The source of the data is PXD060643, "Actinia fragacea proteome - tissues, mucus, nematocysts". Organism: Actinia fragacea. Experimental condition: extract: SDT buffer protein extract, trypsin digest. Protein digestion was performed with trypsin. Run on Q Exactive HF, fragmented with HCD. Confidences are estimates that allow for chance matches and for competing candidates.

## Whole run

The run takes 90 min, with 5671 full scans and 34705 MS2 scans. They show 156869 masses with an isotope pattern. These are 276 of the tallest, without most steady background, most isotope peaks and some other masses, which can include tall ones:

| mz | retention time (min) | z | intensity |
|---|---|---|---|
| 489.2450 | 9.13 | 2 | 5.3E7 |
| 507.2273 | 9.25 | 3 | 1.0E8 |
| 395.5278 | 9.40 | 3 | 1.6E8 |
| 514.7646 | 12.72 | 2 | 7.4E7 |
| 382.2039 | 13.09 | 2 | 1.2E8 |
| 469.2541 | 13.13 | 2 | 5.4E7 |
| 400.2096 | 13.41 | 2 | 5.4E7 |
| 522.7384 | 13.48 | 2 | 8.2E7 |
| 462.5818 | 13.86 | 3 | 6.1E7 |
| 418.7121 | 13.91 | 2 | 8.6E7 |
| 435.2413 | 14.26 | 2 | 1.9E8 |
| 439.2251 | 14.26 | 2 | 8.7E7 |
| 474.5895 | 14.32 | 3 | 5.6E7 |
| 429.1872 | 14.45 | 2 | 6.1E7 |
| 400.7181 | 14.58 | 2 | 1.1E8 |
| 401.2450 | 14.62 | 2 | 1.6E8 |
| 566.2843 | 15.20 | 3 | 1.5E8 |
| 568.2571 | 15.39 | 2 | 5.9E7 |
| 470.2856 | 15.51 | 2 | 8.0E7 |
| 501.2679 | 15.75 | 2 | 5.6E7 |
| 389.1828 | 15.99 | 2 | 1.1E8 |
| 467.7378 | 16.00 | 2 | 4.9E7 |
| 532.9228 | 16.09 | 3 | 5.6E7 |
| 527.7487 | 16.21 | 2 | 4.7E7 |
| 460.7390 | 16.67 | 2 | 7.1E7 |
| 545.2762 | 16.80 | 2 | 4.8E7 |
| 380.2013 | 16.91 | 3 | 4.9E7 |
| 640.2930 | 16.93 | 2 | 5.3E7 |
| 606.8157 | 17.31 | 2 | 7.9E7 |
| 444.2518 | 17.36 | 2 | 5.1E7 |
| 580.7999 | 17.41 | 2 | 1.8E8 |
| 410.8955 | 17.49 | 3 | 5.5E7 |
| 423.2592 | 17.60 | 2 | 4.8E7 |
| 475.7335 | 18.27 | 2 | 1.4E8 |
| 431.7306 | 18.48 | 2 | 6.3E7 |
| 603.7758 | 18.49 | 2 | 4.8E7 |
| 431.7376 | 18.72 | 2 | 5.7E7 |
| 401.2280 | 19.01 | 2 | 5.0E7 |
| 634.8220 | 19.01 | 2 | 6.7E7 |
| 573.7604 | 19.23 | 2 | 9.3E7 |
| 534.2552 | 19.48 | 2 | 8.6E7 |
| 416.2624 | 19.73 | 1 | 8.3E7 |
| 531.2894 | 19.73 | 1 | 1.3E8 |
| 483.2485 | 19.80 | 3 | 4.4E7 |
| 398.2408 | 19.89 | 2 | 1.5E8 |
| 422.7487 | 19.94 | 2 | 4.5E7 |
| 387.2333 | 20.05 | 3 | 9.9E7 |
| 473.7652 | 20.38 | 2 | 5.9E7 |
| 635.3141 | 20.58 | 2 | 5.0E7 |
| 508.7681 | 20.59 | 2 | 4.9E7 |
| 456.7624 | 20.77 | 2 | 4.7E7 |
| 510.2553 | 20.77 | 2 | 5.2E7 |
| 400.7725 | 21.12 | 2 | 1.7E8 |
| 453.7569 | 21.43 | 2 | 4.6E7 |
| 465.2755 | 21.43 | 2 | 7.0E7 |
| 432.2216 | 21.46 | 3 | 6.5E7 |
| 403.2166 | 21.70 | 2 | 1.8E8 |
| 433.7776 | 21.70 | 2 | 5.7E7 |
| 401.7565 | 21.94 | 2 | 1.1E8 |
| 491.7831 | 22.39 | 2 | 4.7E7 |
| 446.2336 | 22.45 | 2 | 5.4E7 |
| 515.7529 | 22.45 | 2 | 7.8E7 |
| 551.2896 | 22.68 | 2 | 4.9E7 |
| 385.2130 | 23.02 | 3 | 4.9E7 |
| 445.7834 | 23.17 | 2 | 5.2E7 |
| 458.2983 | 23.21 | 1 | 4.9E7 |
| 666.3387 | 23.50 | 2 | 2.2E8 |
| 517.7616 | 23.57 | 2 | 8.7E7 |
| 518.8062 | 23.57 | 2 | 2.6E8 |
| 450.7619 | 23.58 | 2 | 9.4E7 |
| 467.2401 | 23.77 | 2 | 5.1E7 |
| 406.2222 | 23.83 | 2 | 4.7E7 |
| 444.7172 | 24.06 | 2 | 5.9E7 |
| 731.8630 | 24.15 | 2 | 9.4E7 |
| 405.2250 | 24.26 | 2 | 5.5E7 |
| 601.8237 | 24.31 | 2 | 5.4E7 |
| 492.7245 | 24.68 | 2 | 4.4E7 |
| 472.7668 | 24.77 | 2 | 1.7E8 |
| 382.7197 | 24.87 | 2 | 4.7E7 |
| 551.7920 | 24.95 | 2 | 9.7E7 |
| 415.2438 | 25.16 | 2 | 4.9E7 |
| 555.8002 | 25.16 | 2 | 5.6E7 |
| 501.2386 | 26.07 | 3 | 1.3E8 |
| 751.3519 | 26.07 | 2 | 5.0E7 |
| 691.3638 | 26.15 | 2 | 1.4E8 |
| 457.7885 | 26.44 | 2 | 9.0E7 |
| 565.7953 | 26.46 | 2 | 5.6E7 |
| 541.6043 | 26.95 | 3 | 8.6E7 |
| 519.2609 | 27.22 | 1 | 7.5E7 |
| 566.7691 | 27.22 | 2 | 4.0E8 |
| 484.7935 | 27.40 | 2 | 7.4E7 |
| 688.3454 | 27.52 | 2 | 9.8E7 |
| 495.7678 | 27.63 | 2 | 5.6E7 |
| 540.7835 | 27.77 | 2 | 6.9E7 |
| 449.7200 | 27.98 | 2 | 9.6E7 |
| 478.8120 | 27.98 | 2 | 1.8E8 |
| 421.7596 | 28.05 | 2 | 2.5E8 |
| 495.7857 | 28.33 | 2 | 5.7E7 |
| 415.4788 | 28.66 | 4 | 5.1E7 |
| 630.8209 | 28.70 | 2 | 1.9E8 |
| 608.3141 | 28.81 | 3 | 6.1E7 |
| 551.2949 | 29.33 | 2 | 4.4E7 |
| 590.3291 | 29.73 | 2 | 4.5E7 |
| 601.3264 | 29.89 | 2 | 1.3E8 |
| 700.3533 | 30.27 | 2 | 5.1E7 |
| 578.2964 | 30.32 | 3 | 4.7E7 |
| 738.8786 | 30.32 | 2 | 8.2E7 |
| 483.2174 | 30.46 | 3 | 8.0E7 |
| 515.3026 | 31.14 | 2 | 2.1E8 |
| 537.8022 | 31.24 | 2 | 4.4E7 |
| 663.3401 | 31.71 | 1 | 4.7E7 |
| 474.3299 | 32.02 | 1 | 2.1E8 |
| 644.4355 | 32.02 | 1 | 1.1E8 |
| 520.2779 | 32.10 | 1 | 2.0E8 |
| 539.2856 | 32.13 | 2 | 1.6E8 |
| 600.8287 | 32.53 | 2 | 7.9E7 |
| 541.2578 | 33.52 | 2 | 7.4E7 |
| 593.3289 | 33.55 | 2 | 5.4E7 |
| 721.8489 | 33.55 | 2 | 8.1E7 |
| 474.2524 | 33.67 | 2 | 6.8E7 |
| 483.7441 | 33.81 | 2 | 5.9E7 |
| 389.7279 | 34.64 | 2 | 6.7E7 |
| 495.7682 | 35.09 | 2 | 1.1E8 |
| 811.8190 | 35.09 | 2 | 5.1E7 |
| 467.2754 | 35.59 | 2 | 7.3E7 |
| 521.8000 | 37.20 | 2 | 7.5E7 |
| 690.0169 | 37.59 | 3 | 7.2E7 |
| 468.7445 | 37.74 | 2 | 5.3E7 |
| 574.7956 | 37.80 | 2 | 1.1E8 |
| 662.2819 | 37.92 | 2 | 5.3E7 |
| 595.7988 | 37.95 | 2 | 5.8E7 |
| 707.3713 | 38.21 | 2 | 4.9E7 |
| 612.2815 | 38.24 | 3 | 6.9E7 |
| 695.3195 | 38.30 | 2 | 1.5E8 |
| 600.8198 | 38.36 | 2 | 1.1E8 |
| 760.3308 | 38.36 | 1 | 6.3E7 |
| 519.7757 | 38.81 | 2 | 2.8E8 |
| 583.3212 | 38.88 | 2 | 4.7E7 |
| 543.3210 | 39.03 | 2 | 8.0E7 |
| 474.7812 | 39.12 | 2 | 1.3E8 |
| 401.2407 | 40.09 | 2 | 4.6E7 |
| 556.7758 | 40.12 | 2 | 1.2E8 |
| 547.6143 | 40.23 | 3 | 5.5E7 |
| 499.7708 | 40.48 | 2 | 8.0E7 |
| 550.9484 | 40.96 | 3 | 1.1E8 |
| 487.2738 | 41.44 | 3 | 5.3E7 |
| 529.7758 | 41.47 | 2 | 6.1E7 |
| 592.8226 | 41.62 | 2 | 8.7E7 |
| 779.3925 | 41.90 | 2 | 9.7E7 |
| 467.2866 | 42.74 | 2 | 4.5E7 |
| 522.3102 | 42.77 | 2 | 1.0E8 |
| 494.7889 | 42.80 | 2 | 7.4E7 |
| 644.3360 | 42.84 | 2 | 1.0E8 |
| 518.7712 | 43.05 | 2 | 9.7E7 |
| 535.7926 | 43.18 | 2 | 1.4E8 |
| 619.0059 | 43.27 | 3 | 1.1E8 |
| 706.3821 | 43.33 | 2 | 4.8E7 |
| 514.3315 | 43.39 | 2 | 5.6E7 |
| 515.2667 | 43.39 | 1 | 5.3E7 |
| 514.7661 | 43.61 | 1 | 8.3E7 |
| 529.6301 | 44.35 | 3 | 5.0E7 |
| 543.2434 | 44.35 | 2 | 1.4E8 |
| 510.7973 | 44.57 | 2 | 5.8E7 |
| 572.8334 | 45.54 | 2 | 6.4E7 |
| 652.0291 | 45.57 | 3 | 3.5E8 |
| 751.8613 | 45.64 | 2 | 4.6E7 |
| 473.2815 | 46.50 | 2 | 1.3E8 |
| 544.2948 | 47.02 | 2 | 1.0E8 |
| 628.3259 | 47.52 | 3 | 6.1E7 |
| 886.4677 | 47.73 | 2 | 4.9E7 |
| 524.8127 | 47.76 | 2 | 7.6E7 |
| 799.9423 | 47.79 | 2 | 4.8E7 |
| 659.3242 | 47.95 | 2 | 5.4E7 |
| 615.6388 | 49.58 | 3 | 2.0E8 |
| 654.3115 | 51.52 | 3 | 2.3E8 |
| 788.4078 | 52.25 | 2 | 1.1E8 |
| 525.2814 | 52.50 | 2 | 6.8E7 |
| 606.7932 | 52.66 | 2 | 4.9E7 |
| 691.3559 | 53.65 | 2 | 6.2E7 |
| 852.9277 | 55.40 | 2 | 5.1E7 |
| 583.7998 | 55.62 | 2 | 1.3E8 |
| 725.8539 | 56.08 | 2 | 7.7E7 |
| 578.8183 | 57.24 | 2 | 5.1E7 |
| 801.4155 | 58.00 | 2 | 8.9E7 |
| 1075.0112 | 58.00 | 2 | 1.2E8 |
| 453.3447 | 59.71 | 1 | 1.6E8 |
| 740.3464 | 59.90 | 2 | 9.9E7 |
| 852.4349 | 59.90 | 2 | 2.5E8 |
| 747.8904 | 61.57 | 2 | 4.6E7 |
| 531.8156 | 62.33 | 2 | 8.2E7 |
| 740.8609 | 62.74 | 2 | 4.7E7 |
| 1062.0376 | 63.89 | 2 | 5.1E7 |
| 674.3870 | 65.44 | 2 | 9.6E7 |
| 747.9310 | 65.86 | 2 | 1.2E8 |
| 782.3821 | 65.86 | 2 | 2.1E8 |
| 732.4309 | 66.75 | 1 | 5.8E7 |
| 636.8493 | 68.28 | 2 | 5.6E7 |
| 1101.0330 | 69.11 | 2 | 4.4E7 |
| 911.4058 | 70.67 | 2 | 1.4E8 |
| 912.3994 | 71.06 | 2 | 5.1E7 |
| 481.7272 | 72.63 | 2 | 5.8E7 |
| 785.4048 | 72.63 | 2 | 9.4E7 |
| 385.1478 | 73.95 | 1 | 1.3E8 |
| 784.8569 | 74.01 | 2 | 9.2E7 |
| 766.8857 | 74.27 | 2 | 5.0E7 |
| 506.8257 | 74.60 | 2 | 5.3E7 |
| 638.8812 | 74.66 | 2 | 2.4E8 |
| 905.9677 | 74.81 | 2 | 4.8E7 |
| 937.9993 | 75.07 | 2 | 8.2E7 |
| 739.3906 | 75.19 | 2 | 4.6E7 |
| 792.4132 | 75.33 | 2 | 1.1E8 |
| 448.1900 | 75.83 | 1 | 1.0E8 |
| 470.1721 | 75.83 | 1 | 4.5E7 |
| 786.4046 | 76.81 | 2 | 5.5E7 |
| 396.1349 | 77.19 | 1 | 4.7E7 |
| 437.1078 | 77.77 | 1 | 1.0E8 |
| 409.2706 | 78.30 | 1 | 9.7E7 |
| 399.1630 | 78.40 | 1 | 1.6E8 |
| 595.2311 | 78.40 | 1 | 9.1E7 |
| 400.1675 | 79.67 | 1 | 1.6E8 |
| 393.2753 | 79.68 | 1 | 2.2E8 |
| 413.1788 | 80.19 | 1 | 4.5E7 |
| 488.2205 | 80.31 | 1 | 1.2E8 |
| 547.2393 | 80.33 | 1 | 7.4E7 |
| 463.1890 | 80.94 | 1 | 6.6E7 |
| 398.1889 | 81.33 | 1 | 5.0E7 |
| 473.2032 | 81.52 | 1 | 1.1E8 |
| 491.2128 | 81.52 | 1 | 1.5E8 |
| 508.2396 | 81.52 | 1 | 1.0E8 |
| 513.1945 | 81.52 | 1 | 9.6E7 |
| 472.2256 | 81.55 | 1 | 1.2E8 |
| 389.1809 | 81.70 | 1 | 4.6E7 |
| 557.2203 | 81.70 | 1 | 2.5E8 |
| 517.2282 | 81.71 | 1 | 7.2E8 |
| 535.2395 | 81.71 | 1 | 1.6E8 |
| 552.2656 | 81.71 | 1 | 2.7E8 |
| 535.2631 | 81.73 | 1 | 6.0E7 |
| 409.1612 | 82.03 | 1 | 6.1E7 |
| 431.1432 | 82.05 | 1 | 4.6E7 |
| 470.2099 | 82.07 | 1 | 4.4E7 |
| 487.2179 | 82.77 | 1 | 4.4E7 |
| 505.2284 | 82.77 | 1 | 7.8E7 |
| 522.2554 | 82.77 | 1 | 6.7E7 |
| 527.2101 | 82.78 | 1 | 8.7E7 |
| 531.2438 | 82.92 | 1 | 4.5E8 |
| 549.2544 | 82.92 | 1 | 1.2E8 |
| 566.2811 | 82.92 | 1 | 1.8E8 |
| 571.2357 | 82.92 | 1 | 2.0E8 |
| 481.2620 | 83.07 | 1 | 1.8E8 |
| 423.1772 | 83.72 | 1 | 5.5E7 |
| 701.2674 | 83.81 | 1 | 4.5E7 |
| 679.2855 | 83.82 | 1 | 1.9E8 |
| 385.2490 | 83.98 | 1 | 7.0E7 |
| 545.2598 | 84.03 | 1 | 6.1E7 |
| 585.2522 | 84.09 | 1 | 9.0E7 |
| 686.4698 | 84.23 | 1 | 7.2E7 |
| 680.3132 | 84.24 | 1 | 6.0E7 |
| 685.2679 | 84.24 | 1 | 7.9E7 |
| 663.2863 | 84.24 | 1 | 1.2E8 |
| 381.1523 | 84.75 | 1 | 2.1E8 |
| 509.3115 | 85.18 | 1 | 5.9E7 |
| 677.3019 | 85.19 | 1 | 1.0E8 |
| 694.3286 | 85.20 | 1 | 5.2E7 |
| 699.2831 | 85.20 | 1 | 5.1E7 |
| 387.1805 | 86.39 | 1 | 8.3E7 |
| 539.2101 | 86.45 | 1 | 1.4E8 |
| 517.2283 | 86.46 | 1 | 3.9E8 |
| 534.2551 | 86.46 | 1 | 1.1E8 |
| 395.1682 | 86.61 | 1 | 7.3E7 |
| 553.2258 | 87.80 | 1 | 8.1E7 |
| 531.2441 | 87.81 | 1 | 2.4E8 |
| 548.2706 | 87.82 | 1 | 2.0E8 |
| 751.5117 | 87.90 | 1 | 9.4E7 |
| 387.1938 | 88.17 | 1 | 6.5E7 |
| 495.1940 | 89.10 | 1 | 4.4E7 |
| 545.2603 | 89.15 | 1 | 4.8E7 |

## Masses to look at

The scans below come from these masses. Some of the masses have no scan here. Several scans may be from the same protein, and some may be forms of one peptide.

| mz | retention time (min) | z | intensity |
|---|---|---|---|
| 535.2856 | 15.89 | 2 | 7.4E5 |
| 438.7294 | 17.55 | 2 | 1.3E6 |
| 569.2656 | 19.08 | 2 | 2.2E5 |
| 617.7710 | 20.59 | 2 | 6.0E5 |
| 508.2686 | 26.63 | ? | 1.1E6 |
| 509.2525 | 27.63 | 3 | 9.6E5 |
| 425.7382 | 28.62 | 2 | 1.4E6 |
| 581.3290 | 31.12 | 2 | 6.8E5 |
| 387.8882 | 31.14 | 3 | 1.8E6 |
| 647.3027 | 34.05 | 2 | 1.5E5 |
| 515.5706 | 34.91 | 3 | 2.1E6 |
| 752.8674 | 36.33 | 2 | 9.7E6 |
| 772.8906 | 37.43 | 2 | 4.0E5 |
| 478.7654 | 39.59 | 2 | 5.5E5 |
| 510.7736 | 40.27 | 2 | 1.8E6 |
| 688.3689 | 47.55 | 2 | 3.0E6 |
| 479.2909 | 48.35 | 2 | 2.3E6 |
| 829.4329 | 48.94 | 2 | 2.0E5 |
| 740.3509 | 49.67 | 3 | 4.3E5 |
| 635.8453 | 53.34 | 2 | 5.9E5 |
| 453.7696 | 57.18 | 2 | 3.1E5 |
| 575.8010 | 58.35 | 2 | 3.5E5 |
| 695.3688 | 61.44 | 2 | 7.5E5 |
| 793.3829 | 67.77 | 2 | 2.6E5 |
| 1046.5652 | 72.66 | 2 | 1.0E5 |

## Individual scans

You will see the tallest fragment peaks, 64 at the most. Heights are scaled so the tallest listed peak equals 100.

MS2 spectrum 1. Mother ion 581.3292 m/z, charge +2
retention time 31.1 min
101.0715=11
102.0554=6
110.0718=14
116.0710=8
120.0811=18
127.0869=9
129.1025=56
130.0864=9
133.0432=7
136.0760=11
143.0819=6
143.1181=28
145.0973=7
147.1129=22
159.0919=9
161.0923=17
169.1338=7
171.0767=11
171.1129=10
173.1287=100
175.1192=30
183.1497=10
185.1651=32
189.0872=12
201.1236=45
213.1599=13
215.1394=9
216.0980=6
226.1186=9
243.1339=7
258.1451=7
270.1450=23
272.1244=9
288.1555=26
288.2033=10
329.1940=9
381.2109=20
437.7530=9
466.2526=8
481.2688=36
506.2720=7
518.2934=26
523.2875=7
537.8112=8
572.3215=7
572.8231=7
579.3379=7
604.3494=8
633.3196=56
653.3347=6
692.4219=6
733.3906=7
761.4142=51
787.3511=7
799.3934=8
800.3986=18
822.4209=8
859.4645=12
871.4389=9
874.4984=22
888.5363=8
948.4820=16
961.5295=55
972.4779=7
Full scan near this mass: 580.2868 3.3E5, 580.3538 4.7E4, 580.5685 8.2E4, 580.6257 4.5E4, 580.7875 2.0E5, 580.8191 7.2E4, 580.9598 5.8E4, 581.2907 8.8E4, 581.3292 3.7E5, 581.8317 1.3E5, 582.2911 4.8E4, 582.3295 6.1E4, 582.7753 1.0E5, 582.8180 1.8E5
Peptide: not identified

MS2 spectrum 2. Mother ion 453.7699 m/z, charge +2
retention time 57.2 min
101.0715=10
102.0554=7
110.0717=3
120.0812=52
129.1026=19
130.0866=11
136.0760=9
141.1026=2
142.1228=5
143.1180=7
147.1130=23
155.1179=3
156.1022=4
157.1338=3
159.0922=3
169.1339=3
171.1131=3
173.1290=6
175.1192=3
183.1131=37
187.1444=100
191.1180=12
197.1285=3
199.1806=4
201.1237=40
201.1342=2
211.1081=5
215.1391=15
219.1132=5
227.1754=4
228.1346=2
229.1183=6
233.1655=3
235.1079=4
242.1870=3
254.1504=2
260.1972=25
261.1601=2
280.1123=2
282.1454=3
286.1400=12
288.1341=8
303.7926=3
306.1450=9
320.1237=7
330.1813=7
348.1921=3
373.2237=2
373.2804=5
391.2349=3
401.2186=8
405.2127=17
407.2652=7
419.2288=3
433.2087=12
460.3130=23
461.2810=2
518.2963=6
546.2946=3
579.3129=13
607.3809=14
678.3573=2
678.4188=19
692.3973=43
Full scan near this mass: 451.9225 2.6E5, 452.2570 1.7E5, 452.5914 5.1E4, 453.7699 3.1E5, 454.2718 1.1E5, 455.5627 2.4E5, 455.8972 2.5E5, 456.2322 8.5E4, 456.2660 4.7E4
Peptide: TILGDFIK (95%)
Peak assignments:
y1	147.1130
y2	260.1972
y3	407.2652
y5	579.3129
y6	692.3973
b2	215.1391
y1-H2O	129.1026
y1-NH3	130.0866
y2-H2O	242.1870
b2-H2O	197.1285
a2	187.1444
internal LG-CO	143.1180
internal LG	171.1131
internal IL-CO	199.1806
internal IL	227.1754
internal FI-CO	233.1655
internal FI	261.1601
internal LGD	286.1400
internal GDF	320.1237
internal LGDF	433.2087
Imm-F	120.0812

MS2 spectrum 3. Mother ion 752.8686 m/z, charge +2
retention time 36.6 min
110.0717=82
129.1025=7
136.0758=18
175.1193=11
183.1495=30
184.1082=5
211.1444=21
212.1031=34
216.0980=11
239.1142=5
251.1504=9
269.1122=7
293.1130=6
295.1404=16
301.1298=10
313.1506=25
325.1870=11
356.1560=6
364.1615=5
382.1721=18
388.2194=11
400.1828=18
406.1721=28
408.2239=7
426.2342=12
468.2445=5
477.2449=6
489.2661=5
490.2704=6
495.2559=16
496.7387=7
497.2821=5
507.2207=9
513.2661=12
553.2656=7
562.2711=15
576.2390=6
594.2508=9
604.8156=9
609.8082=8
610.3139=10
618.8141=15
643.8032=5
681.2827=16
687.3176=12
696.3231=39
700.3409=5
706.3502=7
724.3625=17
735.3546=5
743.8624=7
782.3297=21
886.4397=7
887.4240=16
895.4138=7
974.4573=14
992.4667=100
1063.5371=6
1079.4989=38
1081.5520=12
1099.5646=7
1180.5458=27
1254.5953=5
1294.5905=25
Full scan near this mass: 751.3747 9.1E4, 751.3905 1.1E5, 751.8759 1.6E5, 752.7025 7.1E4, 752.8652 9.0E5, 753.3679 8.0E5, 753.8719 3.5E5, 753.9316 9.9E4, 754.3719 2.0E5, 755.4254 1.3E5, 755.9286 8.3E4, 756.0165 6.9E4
Peptide: unknown

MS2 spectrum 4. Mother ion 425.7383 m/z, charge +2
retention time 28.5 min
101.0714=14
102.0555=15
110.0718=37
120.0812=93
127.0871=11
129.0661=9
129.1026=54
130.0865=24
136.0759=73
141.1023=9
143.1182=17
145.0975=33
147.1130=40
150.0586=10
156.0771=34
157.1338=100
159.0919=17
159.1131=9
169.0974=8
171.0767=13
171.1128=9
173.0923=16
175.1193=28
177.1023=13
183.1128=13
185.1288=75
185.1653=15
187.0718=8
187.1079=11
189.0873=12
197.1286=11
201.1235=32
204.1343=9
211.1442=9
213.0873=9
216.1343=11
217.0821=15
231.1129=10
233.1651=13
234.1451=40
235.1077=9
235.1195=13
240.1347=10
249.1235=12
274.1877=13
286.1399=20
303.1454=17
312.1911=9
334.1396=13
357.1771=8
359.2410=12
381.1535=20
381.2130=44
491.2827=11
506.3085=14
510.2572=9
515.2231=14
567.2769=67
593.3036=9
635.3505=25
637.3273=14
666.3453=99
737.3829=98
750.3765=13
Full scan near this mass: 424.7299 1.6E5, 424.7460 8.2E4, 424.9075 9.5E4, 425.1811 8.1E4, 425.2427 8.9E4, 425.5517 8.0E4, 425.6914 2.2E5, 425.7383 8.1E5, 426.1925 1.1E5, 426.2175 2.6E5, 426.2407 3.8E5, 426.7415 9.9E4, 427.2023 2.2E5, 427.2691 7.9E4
Peptide: IAVGEFSK (99%)
Peak assignments:
y1	147.1130
y2	234.1451
y3	381.2130
y4	510.2572
y5	567.2769
y6	666.3453
y7	737.3829
b2	185.1288
y1-H2O	129.1026
y1-NH3	130.0865
y2-H2O	216.1343
a2	157.1338
internal AV-CO	143.1182
internal AV	171.1128
internal GE	187.0718
internal FS	235.1077
internal VGE	286.1399
internal GEF	334.1396
internal AVGE	357.1771
Imm-E	102.0555
Imm-F	120.0812

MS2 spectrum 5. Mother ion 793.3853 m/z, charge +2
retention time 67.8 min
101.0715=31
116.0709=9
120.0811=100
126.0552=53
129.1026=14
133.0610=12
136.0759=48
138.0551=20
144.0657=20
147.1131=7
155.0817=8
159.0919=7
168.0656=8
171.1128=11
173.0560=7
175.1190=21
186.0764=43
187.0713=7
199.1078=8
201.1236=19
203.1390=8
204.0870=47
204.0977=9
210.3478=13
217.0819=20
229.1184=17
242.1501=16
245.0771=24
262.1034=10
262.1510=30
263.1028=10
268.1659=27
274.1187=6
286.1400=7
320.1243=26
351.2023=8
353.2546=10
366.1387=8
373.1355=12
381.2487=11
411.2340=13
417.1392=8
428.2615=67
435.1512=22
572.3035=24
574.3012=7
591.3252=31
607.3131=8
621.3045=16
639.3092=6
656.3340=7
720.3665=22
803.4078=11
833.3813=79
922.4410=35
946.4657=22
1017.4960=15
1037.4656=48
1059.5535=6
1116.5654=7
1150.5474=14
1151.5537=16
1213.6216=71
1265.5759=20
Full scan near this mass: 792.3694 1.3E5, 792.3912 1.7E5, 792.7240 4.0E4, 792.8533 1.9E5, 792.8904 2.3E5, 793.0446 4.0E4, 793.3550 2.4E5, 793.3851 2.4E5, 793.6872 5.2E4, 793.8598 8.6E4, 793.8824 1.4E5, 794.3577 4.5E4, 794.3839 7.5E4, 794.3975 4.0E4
Peptide: DEQPGLLPDIMDSR (99%)
Peak assignments:
y1	175.1190
y2	262.1510
y5	621.3045
y7	833.3813
y8	946.4657
y9	1059.5535
y10	1116.5654
y11	1213.6216
y11++	607.3131
b2	245.0771
b3	373.1355
a2	217.0819
internal PGL	268.1659
internal PGLL	381.2487
Imm-Q	101.0715

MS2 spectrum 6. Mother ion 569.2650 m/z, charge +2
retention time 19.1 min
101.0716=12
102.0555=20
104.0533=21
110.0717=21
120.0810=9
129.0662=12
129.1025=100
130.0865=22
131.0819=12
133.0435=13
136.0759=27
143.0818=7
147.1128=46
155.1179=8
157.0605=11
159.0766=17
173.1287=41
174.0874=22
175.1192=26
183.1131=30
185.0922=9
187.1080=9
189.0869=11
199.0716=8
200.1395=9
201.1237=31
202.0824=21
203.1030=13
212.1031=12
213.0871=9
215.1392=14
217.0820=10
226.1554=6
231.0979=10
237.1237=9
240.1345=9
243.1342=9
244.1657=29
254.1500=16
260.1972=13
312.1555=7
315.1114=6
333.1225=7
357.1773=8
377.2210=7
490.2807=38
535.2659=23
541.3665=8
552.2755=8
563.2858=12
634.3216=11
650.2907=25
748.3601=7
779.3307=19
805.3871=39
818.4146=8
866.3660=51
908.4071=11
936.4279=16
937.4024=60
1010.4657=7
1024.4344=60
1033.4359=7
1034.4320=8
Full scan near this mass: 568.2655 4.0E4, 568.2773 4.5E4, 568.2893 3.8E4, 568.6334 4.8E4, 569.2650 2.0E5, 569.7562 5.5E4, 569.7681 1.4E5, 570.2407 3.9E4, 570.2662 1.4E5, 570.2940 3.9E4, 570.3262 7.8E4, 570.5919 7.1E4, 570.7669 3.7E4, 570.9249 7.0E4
Peptide: LSASEDC[Carbamidomethyl]SIR (99%)
Peak assignments:
y1	175.1192
y4	535.2659
y5	650.2907
y6	779.3307
y7	866.3660
y8	937.4024
y9	1024.4344
b2	201.1237
b2-H2O	183.1131
b3-H2O	254.1500
a2	173.1287
a3	244.1657
Imm-E	102.0555
Imm-C(cam)	133.0435

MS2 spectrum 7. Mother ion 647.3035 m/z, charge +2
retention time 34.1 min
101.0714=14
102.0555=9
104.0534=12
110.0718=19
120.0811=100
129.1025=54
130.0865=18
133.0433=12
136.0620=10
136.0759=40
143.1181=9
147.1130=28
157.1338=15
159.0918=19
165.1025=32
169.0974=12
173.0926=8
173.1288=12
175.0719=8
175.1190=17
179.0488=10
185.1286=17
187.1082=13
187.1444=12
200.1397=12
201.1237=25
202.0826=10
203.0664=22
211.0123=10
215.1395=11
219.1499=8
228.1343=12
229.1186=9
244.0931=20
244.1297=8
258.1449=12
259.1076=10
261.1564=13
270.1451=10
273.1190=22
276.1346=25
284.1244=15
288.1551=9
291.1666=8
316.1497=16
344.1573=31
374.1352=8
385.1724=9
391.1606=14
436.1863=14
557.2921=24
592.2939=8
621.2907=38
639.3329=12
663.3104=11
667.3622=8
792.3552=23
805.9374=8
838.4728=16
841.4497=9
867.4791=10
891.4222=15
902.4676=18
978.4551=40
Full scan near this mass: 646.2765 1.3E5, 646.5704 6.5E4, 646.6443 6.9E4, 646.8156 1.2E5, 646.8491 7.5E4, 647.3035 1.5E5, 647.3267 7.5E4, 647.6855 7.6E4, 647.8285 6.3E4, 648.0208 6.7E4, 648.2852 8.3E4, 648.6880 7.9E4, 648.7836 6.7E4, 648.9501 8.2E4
Peptide: SDISVENLC[Carbamidomethyl]EK (99%)
Peak assignments:
y1	147.1130
y3	436.1863
y5	663.3104
y6	792.3552
y7	891.4222
y8	978.4551
b2	203.0664
b3	316.1497
y1-H2O	129.1025
y1-NH3	130.0865
y2-H2O	258.1449
b4-H2O	385.1724
a2	175.0719
a3	288.1551
Imm-E	102.0555
Imm-C(cam)	133.0433

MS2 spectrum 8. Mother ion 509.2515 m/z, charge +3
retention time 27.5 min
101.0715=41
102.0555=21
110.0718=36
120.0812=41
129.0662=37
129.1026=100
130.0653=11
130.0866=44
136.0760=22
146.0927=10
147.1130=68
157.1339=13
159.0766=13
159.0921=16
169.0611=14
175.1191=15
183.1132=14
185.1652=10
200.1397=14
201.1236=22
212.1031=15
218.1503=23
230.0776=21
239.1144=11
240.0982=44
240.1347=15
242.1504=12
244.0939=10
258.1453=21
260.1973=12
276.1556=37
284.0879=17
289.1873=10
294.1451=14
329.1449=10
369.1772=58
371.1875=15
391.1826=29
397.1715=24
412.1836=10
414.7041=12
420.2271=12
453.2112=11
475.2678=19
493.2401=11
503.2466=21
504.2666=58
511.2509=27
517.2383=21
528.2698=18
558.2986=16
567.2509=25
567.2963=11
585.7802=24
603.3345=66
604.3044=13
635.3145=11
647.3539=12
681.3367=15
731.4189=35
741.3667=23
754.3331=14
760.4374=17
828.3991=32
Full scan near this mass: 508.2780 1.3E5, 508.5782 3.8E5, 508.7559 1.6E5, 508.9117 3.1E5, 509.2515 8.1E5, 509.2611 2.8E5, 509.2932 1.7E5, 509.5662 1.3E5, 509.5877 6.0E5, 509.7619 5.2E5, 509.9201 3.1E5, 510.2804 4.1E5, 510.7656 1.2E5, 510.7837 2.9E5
Peptide: QQVDNLSHEWAAK (99%)
Peak assignments:
y1	147.1130
y2	218.1503
y3	289.1873
y4	475.2678
y5	604.3044
y6	741.3667
y6++	371.1875
y7	828.3991
y7++	414.7041
y9++	528.2698
y10++	585.7802
y11++	635.3145
y1-H2O	129.1026
y1-NH3	130.0866
y2-H2O	200.1397
y2-NH3	201.1236
y5-NH3++	294.1451
b2-H2O	239.1144
b2-NH3	240.0982
b4-H2O	453.2112
b5-H2O	567.2509
b9-H2O++	517.2383
a1	101.0715
precursor-H2O+++	503.2466
internal VDN	329.1449
Imm-E	102.0555
Imm-H	110.0718
Imm-W	159.0921

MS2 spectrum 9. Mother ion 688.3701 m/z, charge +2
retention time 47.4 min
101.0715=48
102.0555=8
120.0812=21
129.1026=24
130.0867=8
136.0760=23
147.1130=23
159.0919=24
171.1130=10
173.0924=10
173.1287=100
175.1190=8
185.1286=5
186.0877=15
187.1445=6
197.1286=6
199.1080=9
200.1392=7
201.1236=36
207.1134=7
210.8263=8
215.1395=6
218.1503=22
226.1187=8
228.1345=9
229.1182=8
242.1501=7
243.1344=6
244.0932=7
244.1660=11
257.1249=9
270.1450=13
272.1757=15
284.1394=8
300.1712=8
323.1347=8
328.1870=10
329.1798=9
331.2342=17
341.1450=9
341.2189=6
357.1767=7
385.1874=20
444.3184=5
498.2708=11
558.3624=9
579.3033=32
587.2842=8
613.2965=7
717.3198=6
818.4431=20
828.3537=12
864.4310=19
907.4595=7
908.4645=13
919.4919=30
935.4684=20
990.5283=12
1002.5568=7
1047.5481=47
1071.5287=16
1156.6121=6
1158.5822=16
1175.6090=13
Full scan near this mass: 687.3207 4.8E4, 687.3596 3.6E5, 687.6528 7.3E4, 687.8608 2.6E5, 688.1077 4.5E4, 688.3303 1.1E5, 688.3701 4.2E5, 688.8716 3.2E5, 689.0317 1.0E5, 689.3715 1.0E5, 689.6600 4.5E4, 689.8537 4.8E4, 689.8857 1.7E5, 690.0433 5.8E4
Peptide: SIQGATMENILAK (99%)
Peak assignments:
y1	147.1130
y2	218.1503
y3	331.2342
y4	444.3184
y5	558.3624
y7	818.4431
y8	919.4919
y9	990.5283
y10	1047.5481
y11	1175.6090
b2	201.1236
b3	329.1798
b11	1158.5822
y1-H2O	129.1026
y1-NH3	130.0867
y2-H2O	200.1392
y11-H2O++	579.3033
a2	173.1287
internal AT	173.0924
internal LA	185.1286
internal QG	186.0877
internal NI	228.1345
internal IQ	242.1501
internal EN	244.0932
internal QGA	257.1249
internal NIL	341.2189
internal ENI	357.1767
Imm-Q	101.0715
Imm-E	102.0555

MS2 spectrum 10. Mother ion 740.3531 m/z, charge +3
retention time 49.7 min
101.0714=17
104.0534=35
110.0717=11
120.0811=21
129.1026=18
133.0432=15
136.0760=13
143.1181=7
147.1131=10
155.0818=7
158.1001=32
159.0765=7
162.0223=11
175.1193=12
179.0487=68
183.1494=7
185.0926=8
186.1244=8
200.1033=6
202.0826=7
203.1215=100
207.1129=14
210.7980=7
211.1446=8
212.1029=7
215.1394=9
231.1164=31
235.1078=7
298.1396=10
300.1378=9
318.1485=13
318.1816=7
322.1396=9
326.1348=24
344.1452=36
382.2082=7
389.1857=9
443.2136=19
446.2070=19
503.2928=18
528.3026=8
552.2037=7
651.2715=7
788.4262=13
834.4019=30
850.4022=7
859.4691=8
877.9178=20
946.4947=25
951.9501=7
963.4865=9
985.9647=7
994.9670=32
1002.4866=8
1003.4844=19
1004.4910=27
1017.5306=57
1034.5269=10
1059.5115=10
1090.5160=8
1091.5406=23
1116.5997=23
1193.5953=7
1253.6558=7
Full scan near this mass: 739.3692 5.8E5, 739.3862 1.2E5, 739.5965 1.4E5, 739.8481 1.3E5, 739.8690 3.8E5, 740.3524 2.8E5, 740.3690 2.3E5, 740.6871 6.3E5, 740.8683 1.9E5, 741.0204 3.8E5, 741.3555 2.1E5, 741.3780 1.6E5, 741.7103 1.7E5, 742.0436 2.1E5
Peptide: MVSFSPDDSHVASAGLDQSIR (99%)
Peak assignments:
y1	175.1193
y4	503.2928
y7	788.4262
y8	859.4691
y9	946.4947
y10	1017.5306
y11	1116.5997
y12	1253.6558
y16++	834.4019
y17++	877.9178
y19++	994.9670
b2	231.1164
b3	318.1485
y19-H2O++	985.9647
b3-H2O	300.1378
a2	203.1215
internal AS	159.0765
internal SP	185.0926
internal SF-CO	207.1129
internal SF	235.1078
internal SFS	322.1396
internal PDDSH	552.2037
internal PDDSHV	651.2715
Imm-Q	101.0714
Imm-M	104.0534
Imm-H	110.0717
Imm-F	120.0811

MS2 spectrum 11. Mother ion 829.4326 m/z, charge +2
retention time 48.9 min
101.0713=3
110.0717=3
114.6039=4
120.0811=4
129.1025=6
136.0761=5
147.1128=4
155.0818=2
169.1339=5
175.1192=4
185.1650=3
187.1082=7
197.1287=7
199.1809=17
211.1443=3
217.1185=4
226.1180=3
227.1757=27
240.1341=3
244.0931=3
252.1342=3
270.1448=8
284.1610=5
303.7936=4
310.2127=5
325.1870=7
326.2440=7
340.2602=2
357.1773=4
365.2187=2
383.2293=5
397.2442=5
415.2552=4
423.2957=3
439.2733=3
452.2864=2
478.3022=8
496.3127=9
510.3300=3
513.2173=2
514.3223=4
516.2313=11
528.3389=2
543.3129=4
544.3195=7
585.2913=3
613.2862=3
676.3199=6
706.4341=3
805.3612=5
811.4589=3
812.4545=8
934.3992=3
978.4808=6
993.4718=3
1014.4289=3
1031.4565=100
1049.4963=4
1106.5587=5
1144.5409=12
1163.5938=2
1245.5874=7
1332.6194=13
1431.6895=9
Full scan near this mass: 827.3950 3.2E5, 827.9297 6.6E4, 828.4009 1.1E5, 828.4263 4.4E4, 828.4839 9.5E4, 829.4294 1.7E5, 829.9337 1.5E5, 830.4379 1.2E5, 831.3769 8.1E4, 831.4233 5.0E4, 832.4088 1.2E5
Peptide: LIVSTLPEEGGC[Carbamidomethyl]LNR (99%)
Peak assignments:
y1	175.1192
y6	676.3199
y7	805.3612
y8	934.3992
y9	1031.4565
y9++	516.2313
y10	1144.5409
y11	1245.5874
y12	1332.6194
y13	1431.6895
b2	227.1757
b3	326.2440
b5	514.3223
y9-NH3	1014.4289
b5-H2O	496.3127
a2	199.1809
internal VS	187.1082
internal LP	211.1443
internal EGG	244.0931

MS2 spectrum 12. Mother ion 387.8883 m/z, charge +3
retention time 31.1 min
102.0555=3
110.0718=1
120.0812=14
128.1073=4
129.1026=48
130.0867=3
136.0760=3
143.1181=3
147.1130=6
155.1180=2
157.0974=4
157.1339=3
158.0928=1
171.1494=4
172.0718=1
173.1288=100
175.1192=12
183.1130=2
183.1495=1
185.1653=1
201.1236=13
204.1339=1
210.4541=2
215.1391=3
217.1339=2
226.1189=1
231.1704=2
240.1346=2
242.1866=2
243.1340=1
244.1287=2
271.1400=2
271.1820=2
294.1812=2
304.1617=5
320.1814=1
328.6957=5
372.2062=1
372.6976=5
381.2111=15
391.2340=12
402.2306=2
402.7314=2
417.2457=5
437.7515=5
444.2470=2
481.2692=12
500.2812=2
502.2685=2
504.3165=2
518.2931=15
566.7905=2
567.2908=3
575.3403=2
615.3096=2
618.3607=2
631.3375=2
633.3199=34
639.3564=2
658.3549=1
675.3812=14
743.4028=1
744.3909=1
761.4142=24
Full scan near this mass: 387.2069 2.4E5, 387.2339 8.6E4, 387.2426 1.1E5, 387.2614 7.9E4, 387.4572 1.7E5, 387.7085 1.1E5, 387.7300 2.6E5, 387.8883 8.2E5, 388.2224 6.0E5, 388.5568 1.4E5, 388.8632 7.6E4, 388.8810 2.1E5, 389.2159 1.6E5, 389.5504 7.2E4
Peptide: no reliable match

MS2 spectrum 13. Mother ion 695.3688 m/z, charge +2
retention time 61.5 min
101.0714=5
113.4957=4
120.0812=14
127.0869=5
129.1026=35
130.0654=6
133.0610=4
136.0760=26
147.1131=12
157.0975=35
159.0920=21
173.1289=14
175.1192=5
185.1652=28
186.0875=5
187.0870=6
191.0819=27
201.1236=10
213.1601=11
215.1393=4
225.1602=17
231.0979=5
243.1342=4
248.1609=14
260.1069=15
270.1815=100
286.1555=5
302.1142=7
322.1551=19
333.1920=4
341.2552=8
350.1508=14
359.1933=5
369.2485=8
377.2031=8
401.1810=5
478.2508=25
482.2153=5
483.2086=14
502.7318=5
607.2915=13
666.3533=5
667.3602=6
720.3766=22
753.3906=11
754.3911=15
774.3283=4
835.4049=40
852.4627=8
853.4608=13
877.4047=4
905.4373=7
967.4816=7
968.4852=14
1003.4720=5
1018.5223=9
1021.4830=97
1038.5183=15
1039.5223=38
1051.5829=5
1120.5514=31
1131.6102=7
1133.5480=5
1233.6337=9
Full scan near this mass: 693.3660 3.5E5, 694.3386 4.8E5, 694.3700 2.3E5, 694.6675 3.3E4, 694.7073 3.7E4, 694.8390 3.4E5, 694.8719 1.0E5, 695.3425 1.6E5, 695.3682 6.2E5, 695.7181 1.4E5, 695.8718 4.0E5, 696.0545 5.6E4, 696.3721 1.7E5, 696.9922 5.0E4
Peptide: GVLVWDLETETK (99%)
Peak assignments:
y1	147.1131
y2	248.1609
y3	377.2031
y4	478.2508
y5	607.2915
y6	720.3766
y7	835.4049
y8	1021.4830
y9	1120.5514
y10	1233.6337
b2	157.0975
b3	270.1815
b4	369.2485
y3-H2O	359.1933
y8-H2O	1003.4720
y8-NH3++	502.7318
a2	129.1026
a4	341.2552
internal VL-CO	185.1652
internal VL	213.1601
internal LE-CO	215.1393
internal ET	231.0979
internal LE	243.1342
internal VW	286.1555
internal WD	302.1142
internal VWD	401.1810
Imm-W	159.0920
Probably co-isolated: YWADVSGLSFSR, 2+, precursor 694.34. Ions: y1 175.1192, b2 350.1508, y6 666.3533, y7 753.3906, y8 852.4627, y9 967.4816, y10 1038.5183

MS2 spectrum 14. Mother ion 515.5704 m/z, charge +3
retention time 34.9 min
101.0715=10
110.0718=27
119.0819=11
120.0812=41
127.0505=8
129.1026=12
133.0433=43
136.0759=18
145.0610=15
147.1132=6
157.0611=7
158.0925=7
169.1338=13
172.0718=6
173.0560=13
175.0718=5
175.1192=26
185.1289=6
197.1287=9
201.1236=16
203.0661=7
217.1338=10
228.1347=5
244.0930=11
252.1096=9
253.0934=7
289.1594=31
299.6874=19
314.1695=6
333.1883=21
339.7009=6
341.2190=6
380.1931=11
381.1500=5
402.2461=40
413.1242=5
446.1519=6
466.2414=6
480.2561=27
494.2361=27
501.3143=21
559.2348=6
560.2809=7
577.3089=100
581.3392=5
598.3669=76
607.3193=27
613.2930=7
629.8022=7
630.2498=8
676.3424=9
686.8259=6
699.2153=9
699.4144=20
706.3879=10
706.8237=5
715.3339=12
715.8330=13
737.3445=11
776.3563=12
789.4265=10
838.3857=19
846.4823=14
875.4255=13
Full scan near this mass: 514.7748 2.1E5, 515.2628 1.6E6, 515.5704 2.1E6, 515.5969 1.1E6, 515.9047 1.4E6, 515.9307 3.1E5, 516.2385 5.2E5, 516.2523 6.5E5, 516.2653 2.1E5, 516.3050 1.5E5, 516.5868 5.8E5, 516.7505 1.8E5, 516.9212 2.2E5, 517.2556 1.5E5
Peptide: no peptide assigned

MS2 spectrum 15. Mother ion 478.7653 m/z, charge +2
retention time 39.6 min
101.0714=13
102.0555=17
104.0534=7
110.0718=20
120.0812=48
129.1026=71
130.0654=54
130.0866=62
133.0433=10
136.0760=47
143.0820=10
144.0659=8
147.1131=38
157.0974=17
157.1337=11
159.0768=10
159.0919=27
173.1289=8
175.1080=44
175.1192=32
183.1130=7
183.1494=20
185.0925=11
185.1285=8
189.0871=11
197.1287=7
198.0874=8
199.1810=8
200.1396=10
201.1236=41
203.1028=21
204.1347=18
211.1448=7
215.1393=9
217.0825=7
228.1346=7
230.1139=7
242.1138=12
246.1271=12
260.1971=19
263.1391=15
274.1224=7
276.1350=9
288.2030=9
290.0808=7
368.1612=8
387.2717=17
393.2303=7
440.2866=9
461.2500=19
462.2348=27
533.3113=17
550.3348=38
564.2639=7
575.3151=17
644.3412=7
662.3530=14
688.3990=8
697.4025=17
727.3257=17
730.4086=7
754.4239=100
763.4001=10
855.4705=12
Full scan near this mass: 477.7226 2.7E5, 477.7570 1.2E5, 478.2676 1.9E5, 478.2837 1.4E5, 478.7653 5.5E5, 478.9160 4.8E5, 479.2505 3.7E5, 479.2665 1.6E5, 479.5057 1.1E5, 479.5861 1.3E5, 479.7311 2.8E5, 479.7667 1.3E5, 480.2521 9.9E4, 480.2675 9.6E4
Peptide: TTGFYVIR (99%)
Peak assignments:
y1	175.1192
y2	288.2030
y3	387.2717
y4	550.3348
y5	697.4025
y6	754.4239
y7	855.4705
b2	203.1028
y4-NH3	533.3113
b2-H2O	185.0925
b3-H2O	242.1138
a2	175.1080
internal GFY	368.1612
Imm-F	120.0812
Imm-Y	136.0760

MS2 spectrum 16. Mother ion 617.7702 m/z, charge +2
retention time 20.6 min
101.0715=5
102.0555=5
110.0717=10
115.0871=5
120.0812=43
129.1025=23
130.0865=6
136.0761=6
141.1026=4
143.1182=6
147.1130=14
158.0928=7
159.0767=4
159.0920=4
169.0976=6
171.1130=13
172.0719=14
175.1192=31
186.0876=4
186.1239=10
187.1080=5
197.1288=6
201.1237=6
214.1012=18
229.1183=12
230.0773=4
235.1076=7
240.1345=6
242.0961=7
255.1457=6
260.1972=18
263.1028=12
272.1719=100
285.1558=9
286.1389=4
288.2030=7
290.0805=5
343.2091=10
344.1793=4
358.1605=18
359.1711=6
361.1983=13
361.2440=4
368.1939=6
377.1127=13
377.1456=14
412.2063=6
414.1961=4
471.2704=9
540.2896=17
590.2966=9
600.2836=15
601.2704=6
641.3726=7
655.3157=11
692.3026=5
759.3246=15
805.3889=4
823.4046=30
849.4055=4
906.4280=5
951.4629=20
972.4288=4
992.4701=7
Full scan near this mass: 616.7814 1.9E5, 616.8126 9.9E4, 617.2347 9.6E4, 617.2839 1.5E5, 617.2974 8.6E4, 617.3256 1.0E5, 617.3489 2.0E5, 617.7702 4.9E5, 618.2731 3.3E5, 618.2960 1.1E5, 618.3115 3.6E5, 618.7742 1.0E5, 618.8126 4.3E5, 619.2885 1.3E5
Peptide: FDNVNEEDPR (99%)
Peak assignments:
y1	175.1192
y2	272.1719
y6	759.3246
b2	263.1028
b3	377.1456
y1-NH3	158.0928
y2-NH3	255.1457
a2	235.1076
Imm-E	102.0555
Imm-F	120.0812

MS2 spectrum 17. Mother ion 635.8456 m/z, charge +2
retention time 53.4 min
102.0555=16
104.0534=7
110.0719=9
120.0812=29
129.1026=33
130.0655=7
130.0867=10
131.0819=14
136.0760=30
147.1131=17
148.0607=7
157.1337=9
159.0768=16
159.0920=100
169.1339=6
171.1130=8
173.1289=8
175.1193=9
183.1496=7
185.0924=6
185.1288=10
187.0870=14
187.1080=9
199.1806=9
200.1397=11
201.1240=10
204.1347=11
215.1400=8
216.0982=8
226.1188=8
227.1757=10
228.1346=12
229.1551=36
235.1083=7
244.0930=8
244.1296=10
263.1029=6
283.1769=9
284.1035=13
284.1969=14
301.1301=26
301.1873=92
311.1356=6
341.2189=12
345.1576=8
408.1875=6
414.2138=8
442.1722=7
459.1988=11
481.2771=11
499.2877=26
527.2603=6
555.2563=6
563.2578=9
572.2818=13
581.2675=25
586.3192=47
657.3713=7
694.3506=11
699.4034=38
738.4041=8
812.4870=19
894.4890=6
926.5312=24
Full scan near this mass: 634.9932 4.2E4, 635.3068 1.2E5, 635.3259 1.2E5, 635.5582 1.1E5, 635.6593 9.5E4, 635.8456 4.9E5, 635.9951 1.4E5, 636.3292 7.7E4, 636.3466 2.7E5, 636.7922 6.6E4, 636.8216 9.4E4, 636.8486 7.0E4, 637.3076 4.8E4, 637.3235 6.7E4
Peptide: SAWNLLSPTPGK (99%)
Peak assignments:
y1	147.1131
y2	204.1347
y3	301.1873
y5	499.2877
y6	586.3192
y7	699.4034
y8	812.4870
y9	926.5312
b2	159.0768
b3	345.1576
b4	459.1988
b5	572.2818
y1-H2O	129.1026
y1-NH3	130.0867
y2-NH3	187.1080
y3-H2O	283.1769
y5-H2O	481.2771
b4-NH3	442.1722
b5-NH3	555.2563
a2	131.0819
internal LS-CO	173.1289
internal SP	185.0924
internal LL-CO	199.1806
internal NL-CO	200.1397
internal LS	201.1240
internal LL	227.1757
internal NL	228.1346
internal WN	301.1301
internal NLL	341.2189
internal WNL	414.2138
Imm-W	159.0920

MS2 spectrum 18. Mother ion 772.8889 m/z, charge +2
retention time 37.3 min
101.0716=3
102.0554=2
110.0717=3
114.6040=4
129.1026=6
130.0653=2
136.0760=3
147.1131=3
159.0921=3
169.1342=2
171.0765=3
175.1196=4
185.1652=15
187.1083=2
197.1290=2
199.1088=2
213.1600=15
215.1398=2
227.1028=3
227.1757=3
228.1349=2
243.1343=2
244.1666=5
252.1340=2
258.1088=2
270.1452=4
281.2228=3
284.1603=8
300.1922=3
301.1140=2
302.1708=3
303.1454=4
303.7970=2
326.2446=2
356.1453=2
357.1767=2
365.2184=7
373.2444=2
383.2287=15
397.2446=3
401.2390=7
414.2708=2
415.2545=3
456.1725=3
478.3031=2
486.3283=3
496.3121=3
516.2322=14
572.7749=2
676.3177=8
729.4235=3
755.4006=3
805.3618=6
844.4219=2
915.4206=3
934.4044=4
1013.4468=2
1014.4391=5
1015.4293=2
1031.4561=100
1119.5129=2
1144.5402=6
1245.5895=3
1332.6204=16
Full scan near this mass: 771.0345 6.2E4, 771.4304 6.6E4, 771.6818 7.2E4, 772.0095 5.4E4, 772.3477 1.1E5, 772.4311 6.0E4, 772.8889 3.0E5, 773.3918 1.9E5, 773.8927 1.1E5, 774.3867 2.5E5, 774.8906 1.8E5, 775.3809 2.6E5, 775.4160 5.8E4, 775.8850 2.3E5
Against scan 11, this peptide measures about 113.09 Da lighter. Recurring here: scan 11's y6, y7, y8, y9, y9++, y10, y11 and y12. Moved by the same mass: scan 11's b3 to 213.1600 (b2 here), b5 to 401.2390 (b4 here).
Peptide: IVSTLPEEGGC[Carbamidomethyl]LNR (99%)
Peak assignments:
y1	175.1196
y6	676.3177
y7	805.3618
y8	934.4044
y9	1031.4561
y9++	516.2322
y10	1144.5402
y10++	572.7749
y11	1245.5895
y12	1332.6204
b2	213.1600
b3	300.1922
b4	401.2390
y9-H2O	1013.4468
y9-NH3	1014.4391
b4-H2O	383.2287
b5-H2O	496.3121
a2	185.1652
a4	373.2444
internal VS	187.1083
internal TL-H2O	197.1290
internal PE-CO	199.1088
internal TL	215.1398
internal PE	227.1028
internal LN	228.1349
internal STL-H2O	284.1603
internal STL	302.1708
internal PEE	356.1453
Imm-E	102.0554

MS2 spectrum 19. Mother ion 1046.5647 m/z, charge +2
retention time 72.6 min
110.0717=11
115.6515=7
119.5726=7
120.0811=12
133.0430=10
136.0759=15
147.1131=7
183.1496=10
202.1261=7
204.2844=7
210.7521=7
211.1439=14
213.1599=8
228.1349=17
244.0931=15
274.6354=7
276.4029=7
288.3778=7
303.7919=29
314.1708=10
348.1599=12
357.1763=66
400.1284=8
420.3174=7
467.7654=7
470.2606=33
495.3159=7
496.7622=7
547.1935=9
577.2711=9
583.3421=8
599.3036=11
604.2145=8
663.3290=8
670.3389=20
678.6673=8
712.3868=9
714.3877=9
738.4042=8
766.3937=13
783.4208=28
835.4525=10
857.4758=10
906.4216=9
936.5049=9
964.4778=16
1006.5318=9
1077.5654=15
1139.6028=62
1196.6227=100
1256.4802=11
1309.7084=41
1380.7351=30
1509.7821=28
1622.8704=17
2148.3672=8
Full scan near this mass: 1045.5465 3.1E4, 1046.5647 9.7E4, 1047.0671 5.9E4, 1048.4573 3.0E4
Peptide: INEIIEAIGPANPLREEIT (99%)
Peak assignments:
y7	857.4758
y10	1139.6028
y11	1196.6227
y12	1309.7084
y13	1380.7351
y14	1509.7821
y15	1622.8704
b2	228.1349
b3	357.1763
b4	470.2606
b5	583.3421
b6	712.3868
b7	783.4208
b7-NH3	766.3937
b9-NH3	936.5049
internal PL-CO	183.1496
internal PL	211.1439
internal NE	244.0931
internal IEA	314.1708

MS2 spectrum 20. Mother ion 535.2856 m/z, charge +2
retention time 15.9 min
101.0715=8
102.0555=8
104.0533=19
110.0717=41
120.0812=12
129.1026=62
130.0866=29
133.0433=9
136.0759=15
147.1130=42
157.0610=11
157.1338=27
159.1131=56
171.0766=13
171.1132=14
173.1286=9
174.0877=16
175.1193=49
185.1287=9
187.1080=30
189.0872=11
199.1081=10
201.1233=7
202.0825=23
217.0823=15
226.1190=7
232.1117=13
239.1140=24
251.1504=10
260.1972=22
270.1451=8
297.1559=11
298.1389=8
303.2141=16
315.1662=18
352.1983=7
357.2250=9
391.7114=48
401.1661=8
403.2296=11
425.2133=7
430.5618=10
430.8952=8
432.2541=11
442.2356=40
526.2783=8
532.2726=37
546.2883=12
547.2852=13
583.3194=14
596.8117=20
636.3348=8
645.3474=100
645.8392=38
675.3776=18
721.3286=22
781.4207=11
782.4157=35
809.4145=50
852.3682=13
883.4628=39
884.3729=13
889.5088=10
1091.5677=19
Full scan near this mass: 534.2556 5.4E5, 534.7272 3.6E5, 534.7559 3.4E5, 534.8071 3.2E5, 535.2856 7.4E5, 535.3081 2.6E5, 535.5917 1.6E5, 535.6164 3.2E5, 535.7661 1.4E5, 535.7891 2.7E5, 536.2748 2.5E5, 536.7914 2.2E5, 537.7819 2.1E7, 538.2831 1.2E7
Peptide: SVTHLEVER (99%)
Peak assignments:
y1	175.1193
y3	403.2296
y4	532.2726
y6	782.4157
y6++	391.7114
y7	883.4628
y7++	442.2356
b2	187.1080
b4	425.2133
b3-H2O	270.1451
a2	159.1131
precursor-H2O++	526.2783
internal THL	352.1983
Imm-E	102.0555
Imm-H	110.0717

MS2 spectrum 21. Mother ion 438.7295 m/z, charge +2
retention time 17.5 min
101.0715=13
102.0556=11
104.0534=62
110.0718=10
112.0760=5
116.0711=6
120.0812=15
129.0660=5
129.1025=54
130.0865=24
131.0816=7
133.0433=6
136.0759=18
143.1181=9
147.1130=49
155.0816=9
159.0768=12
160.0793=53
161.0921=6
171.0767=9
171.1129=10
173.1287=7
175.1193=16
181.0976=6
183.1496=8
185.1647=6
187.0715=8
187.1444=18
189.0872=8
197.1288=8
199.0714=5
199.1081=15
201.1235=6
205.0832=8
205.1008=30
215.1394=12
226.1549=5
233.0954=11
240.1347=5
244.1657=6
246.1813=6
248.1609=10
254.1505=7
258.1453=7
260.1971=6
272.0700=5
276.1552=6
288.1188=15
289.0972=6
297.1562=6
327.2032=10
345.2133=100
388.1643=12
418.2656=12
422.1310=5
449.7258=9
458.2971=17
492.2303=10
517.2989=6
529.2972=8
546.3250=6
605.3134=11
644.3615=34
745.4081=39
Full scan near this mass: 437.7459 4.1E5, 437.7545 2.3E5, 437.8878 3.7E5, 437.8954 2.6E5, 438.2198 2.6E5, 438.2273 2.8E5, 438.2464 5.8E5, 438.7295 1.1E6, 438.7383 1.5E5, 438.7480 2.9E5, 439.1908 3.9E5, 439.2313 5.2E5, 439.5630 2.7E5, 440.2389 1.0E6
Peptide: MTGEIPTK (99%)
Peak assignments:
y1	147.1130
y2	248.1609
y3	345.2133
y4	458.2971
y6	644.3615
y7	745.4081
b2	233.0954
y1-H2O	129.1025
y1-NH3	130.0865
y3-H2O	327.2032
a2	205.1008
internal TG-CO	131.0816
internal TG	159.0768
internal PT-CO	171.1129
internal PT-H2O	181.0976
internal GE	187.0715
internal PT	199.1081
internal TGE	288.1188
Imm-E	102.0556
Imm-M	104.0534

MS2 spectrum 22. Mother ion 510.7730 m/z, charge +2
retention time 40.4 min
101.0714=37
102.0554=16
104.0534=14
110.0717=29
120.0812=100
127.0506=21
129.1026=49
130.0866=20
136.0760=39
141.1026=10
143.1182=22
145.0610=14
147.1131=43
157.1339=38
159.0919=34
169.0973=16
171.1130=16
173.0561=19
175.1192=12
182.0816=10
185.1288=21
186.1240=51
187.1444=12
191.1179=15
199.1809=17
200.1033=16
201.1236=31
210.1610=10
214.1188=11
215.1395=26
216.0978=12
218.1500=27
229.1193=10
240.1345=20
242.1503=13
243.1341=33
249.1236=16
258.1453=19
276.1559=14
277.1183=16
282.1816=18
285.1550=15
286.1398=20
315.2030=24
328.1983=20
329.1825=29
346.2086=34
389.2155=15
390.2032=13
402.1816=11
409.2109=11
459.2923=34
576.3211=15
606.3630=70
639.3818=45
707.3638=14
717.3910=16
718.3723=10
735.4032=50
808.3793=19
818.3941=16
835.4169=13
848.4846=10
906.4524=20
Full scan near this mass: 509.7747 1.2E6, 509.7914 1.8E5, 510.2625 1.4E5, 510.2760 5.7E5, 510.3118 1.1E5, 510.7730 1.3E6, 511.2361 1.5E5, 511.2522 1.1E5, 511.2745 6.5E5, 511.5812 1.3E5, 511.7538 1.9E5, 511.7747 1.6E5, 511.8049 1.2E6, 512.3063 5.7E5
Peptide: GDLEFIQAK (99%)
Peak assignments:
y1	147.1131
y2	218.1500
y3	346.2086
y4	459.2923
y5	606.3630
y6	735.4032
y7	848.4846
b2	173.0561
b3	286.1398
y1-H2O	129.1026
y1-NH3	130.0866
y2-NH3	201.1236
y3-H2O	328.1983
y3-NH3	329.1825
y6-H2O	717.3910
y6-NH3	718.3723
a2	145.0610
a3	258.1453
internal FIQ	389.2155
internal LEF	390.2032
Imm-Q	101.0714
Imm-E	102.0554
Imm-F	120.0812

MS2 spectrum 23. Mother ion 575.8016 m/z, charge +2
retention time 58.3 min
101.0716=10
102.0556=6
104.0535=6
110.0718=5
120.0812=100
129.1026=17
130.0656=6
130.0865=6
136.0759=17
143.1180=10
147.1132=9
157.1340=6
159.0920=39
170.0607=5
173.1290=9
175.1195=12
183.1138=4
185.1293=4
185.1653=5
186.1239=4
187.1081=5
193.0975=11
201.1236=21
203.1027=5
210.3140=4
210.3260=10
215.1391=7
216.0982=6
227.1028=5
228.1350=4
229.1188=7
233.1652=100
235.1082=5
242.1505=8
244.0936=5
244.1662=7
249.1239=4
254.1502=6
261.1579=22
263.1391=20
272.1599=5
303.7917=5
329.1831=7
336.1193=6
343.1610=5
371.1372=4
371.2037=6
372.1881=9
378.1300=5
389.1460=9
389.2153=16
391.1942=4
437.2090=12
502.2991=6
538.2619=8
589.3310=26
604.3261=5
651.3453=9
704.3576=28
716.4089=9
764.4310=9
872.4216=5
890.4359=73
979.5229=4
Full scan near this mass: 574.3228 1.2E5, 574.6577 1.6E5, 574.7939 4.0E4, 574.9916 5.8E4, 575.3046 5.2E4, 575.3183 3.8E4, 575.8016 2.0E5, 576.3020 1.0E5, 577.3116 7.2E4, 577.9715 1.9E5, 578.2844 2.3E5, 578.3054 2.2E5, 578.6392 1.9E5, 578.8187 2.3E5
Peptide: FIWDSLQGGK (99%)
Peak assignments:
y1	147.1132
y4	389.2153
y5	502.2991
y6	589.3310
y7	704.3576
b2	261.1579
b7	890.4359
y1-H2O	129.1026
y1-NH3	130.0865
y2-H2O	186.1239
y2-NH3	187.1081
y4-H2O	371.2037
y4-NH3	372.1881
y8-NH3++	437.2090
a2	233.1652
internal SL-CO	173.1290
internal SL-H2O	183.1138
internal SL	201.1236
internal LQ	242.1505
internal SLQ	329.1831
internal WDS-H2O	371.1372
internal WDS	389.1460
Imm-Q	101.0716
Imm-F	120.0812
Imm-W	159.0920

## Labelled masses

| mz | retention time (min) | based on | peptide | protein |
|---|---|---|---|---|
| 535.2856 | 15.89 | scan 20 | SVTHLEVER | NACHT domain- and WD repeat-containing protein 1-like isoform X1 (A0A6P8H377) |
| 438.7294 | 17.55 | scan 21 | MTGEIPTK | Citrate synthase (A0A6P8HZ75) |
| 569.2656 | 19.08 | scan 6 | LSASEDC[Carbamidomethyl]SIR | NACHT domain- and WD repeat-containing protein 1-like isoform X1 (A0A6P8H377) |
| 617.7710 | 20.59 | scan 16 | FDNVNEEDPR | NACHT domain- and WD repeat-containing protein 1-like isoform X1 (A0A6P8H377) |
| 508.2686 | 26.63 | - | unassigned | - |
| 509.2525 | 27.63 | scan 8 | QQVDNLSHEWAAK | Citrate synthase (A0A6P8HZ75) |
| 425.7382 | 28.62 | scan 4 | IAVGEFSK | NACHT domain- and WD repeat-containing protein 1-like isoform X1 (A0A6P8H377) |
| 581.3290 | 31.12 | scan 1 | unassigned | - |
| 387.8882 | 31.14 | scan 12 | unassigned | - |
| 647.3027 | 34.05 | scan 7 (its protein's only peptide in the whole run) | SDISVENLC[Carbamidomethyl]EK | Uncharacterized protein LOC116299195 (A0A6P8I6T8) (rests on one peptide) |
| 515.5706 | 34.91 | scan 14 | unassigned | - |
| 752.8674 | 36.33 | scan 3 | unassigned | - |
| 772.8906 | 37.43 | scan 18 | IVSTLPEEGGC[Carbamidomethyl]LNR | NACHT domain- and WD repeat-containing protein 1-like isoform X1 (A0A6P8H377) |
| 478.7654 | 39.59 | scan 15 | TTGFYVIR | receptor protein-tyrosine kinase (A0A6P8I1S7) |
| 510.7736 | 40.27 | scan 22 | GDLEFIQAK | NACHT domain- and WD repeat-containing protein 1-like isoform X1 (A0A6P8H377) |
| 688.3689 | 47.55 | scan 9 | SIQGATMENILAK | Large ribosomal subunit protein eL24 (A0A6P8IQ63) |
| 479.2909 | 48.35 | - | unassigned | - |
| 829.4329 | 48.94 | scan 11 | LIVSTLPEEGGC[Carbamidomethyl]LNR | NACHT domain- and WD repeat-containing protein 1-like isoform X1 (A0A6P8H377) |
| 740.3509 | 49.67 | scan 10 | MVSFSPDDSHVASAGLDQSIR | a variant or close relative of NACHT domain- and WD repeat-containing protein 1-like isoform X1 (A0A6P8H377) |
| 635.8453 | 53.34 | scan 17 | SAWNLLSPTPGK | receptor protein-tyrosine kinase (A0A6P8I1S7) |
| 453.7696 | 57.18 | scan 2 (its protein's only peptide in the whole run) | TILGDFIK | Synapse-associated protein 1-like (A0A6P8HF41) (rests on one peptide) |
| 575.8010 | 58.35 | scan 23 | FIWDSLQGGK | Citrate synthase (A0A6P8HZ75) |
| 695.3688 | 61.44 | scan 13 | GVLVWDLETETK | NACHT domain- and WD repeat-containing protein 1-like isoform X1 (A0A6P8H377) |
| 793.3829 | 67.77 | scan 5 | DEQPGLLPDIMDSR | NACHT domain- and WD repeat-containing protein 1-like isoform X1 (A0A6P8H377) |
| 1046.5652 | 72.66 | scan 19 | INEIIEAIGPANPLREEIT | NACHT domain- and WD repeat-containing protein 1-like isoform X1 (A0A6P8H377) |

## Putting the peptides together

- Scans 4, 5, 6, 10, 11, 13, 16, 18, 19, 20 and 22: 11 peptides of NACHT domain- and WD repeat-containing protein 1-like isoform X1 (LOC116288205, A0A6P8H377, Actinia tenebrosa) or of its close relatives.
- Scans 8, 21 and 23: 3 peptides of Citrate synthase (LOC116294454, A0A6P8HZ75, Actinia tenebrosa). These scans cover residues 132-152 and 338-347 of its 470 residues.
- Scans 15 and 17: 2 peptides of receptor protein-tyrosine kinase (LOC116297618, A0A6P8I1S7, Actinia tenebrosa). These scans cover residues 74-85 and 635-642 of its 2972 residues.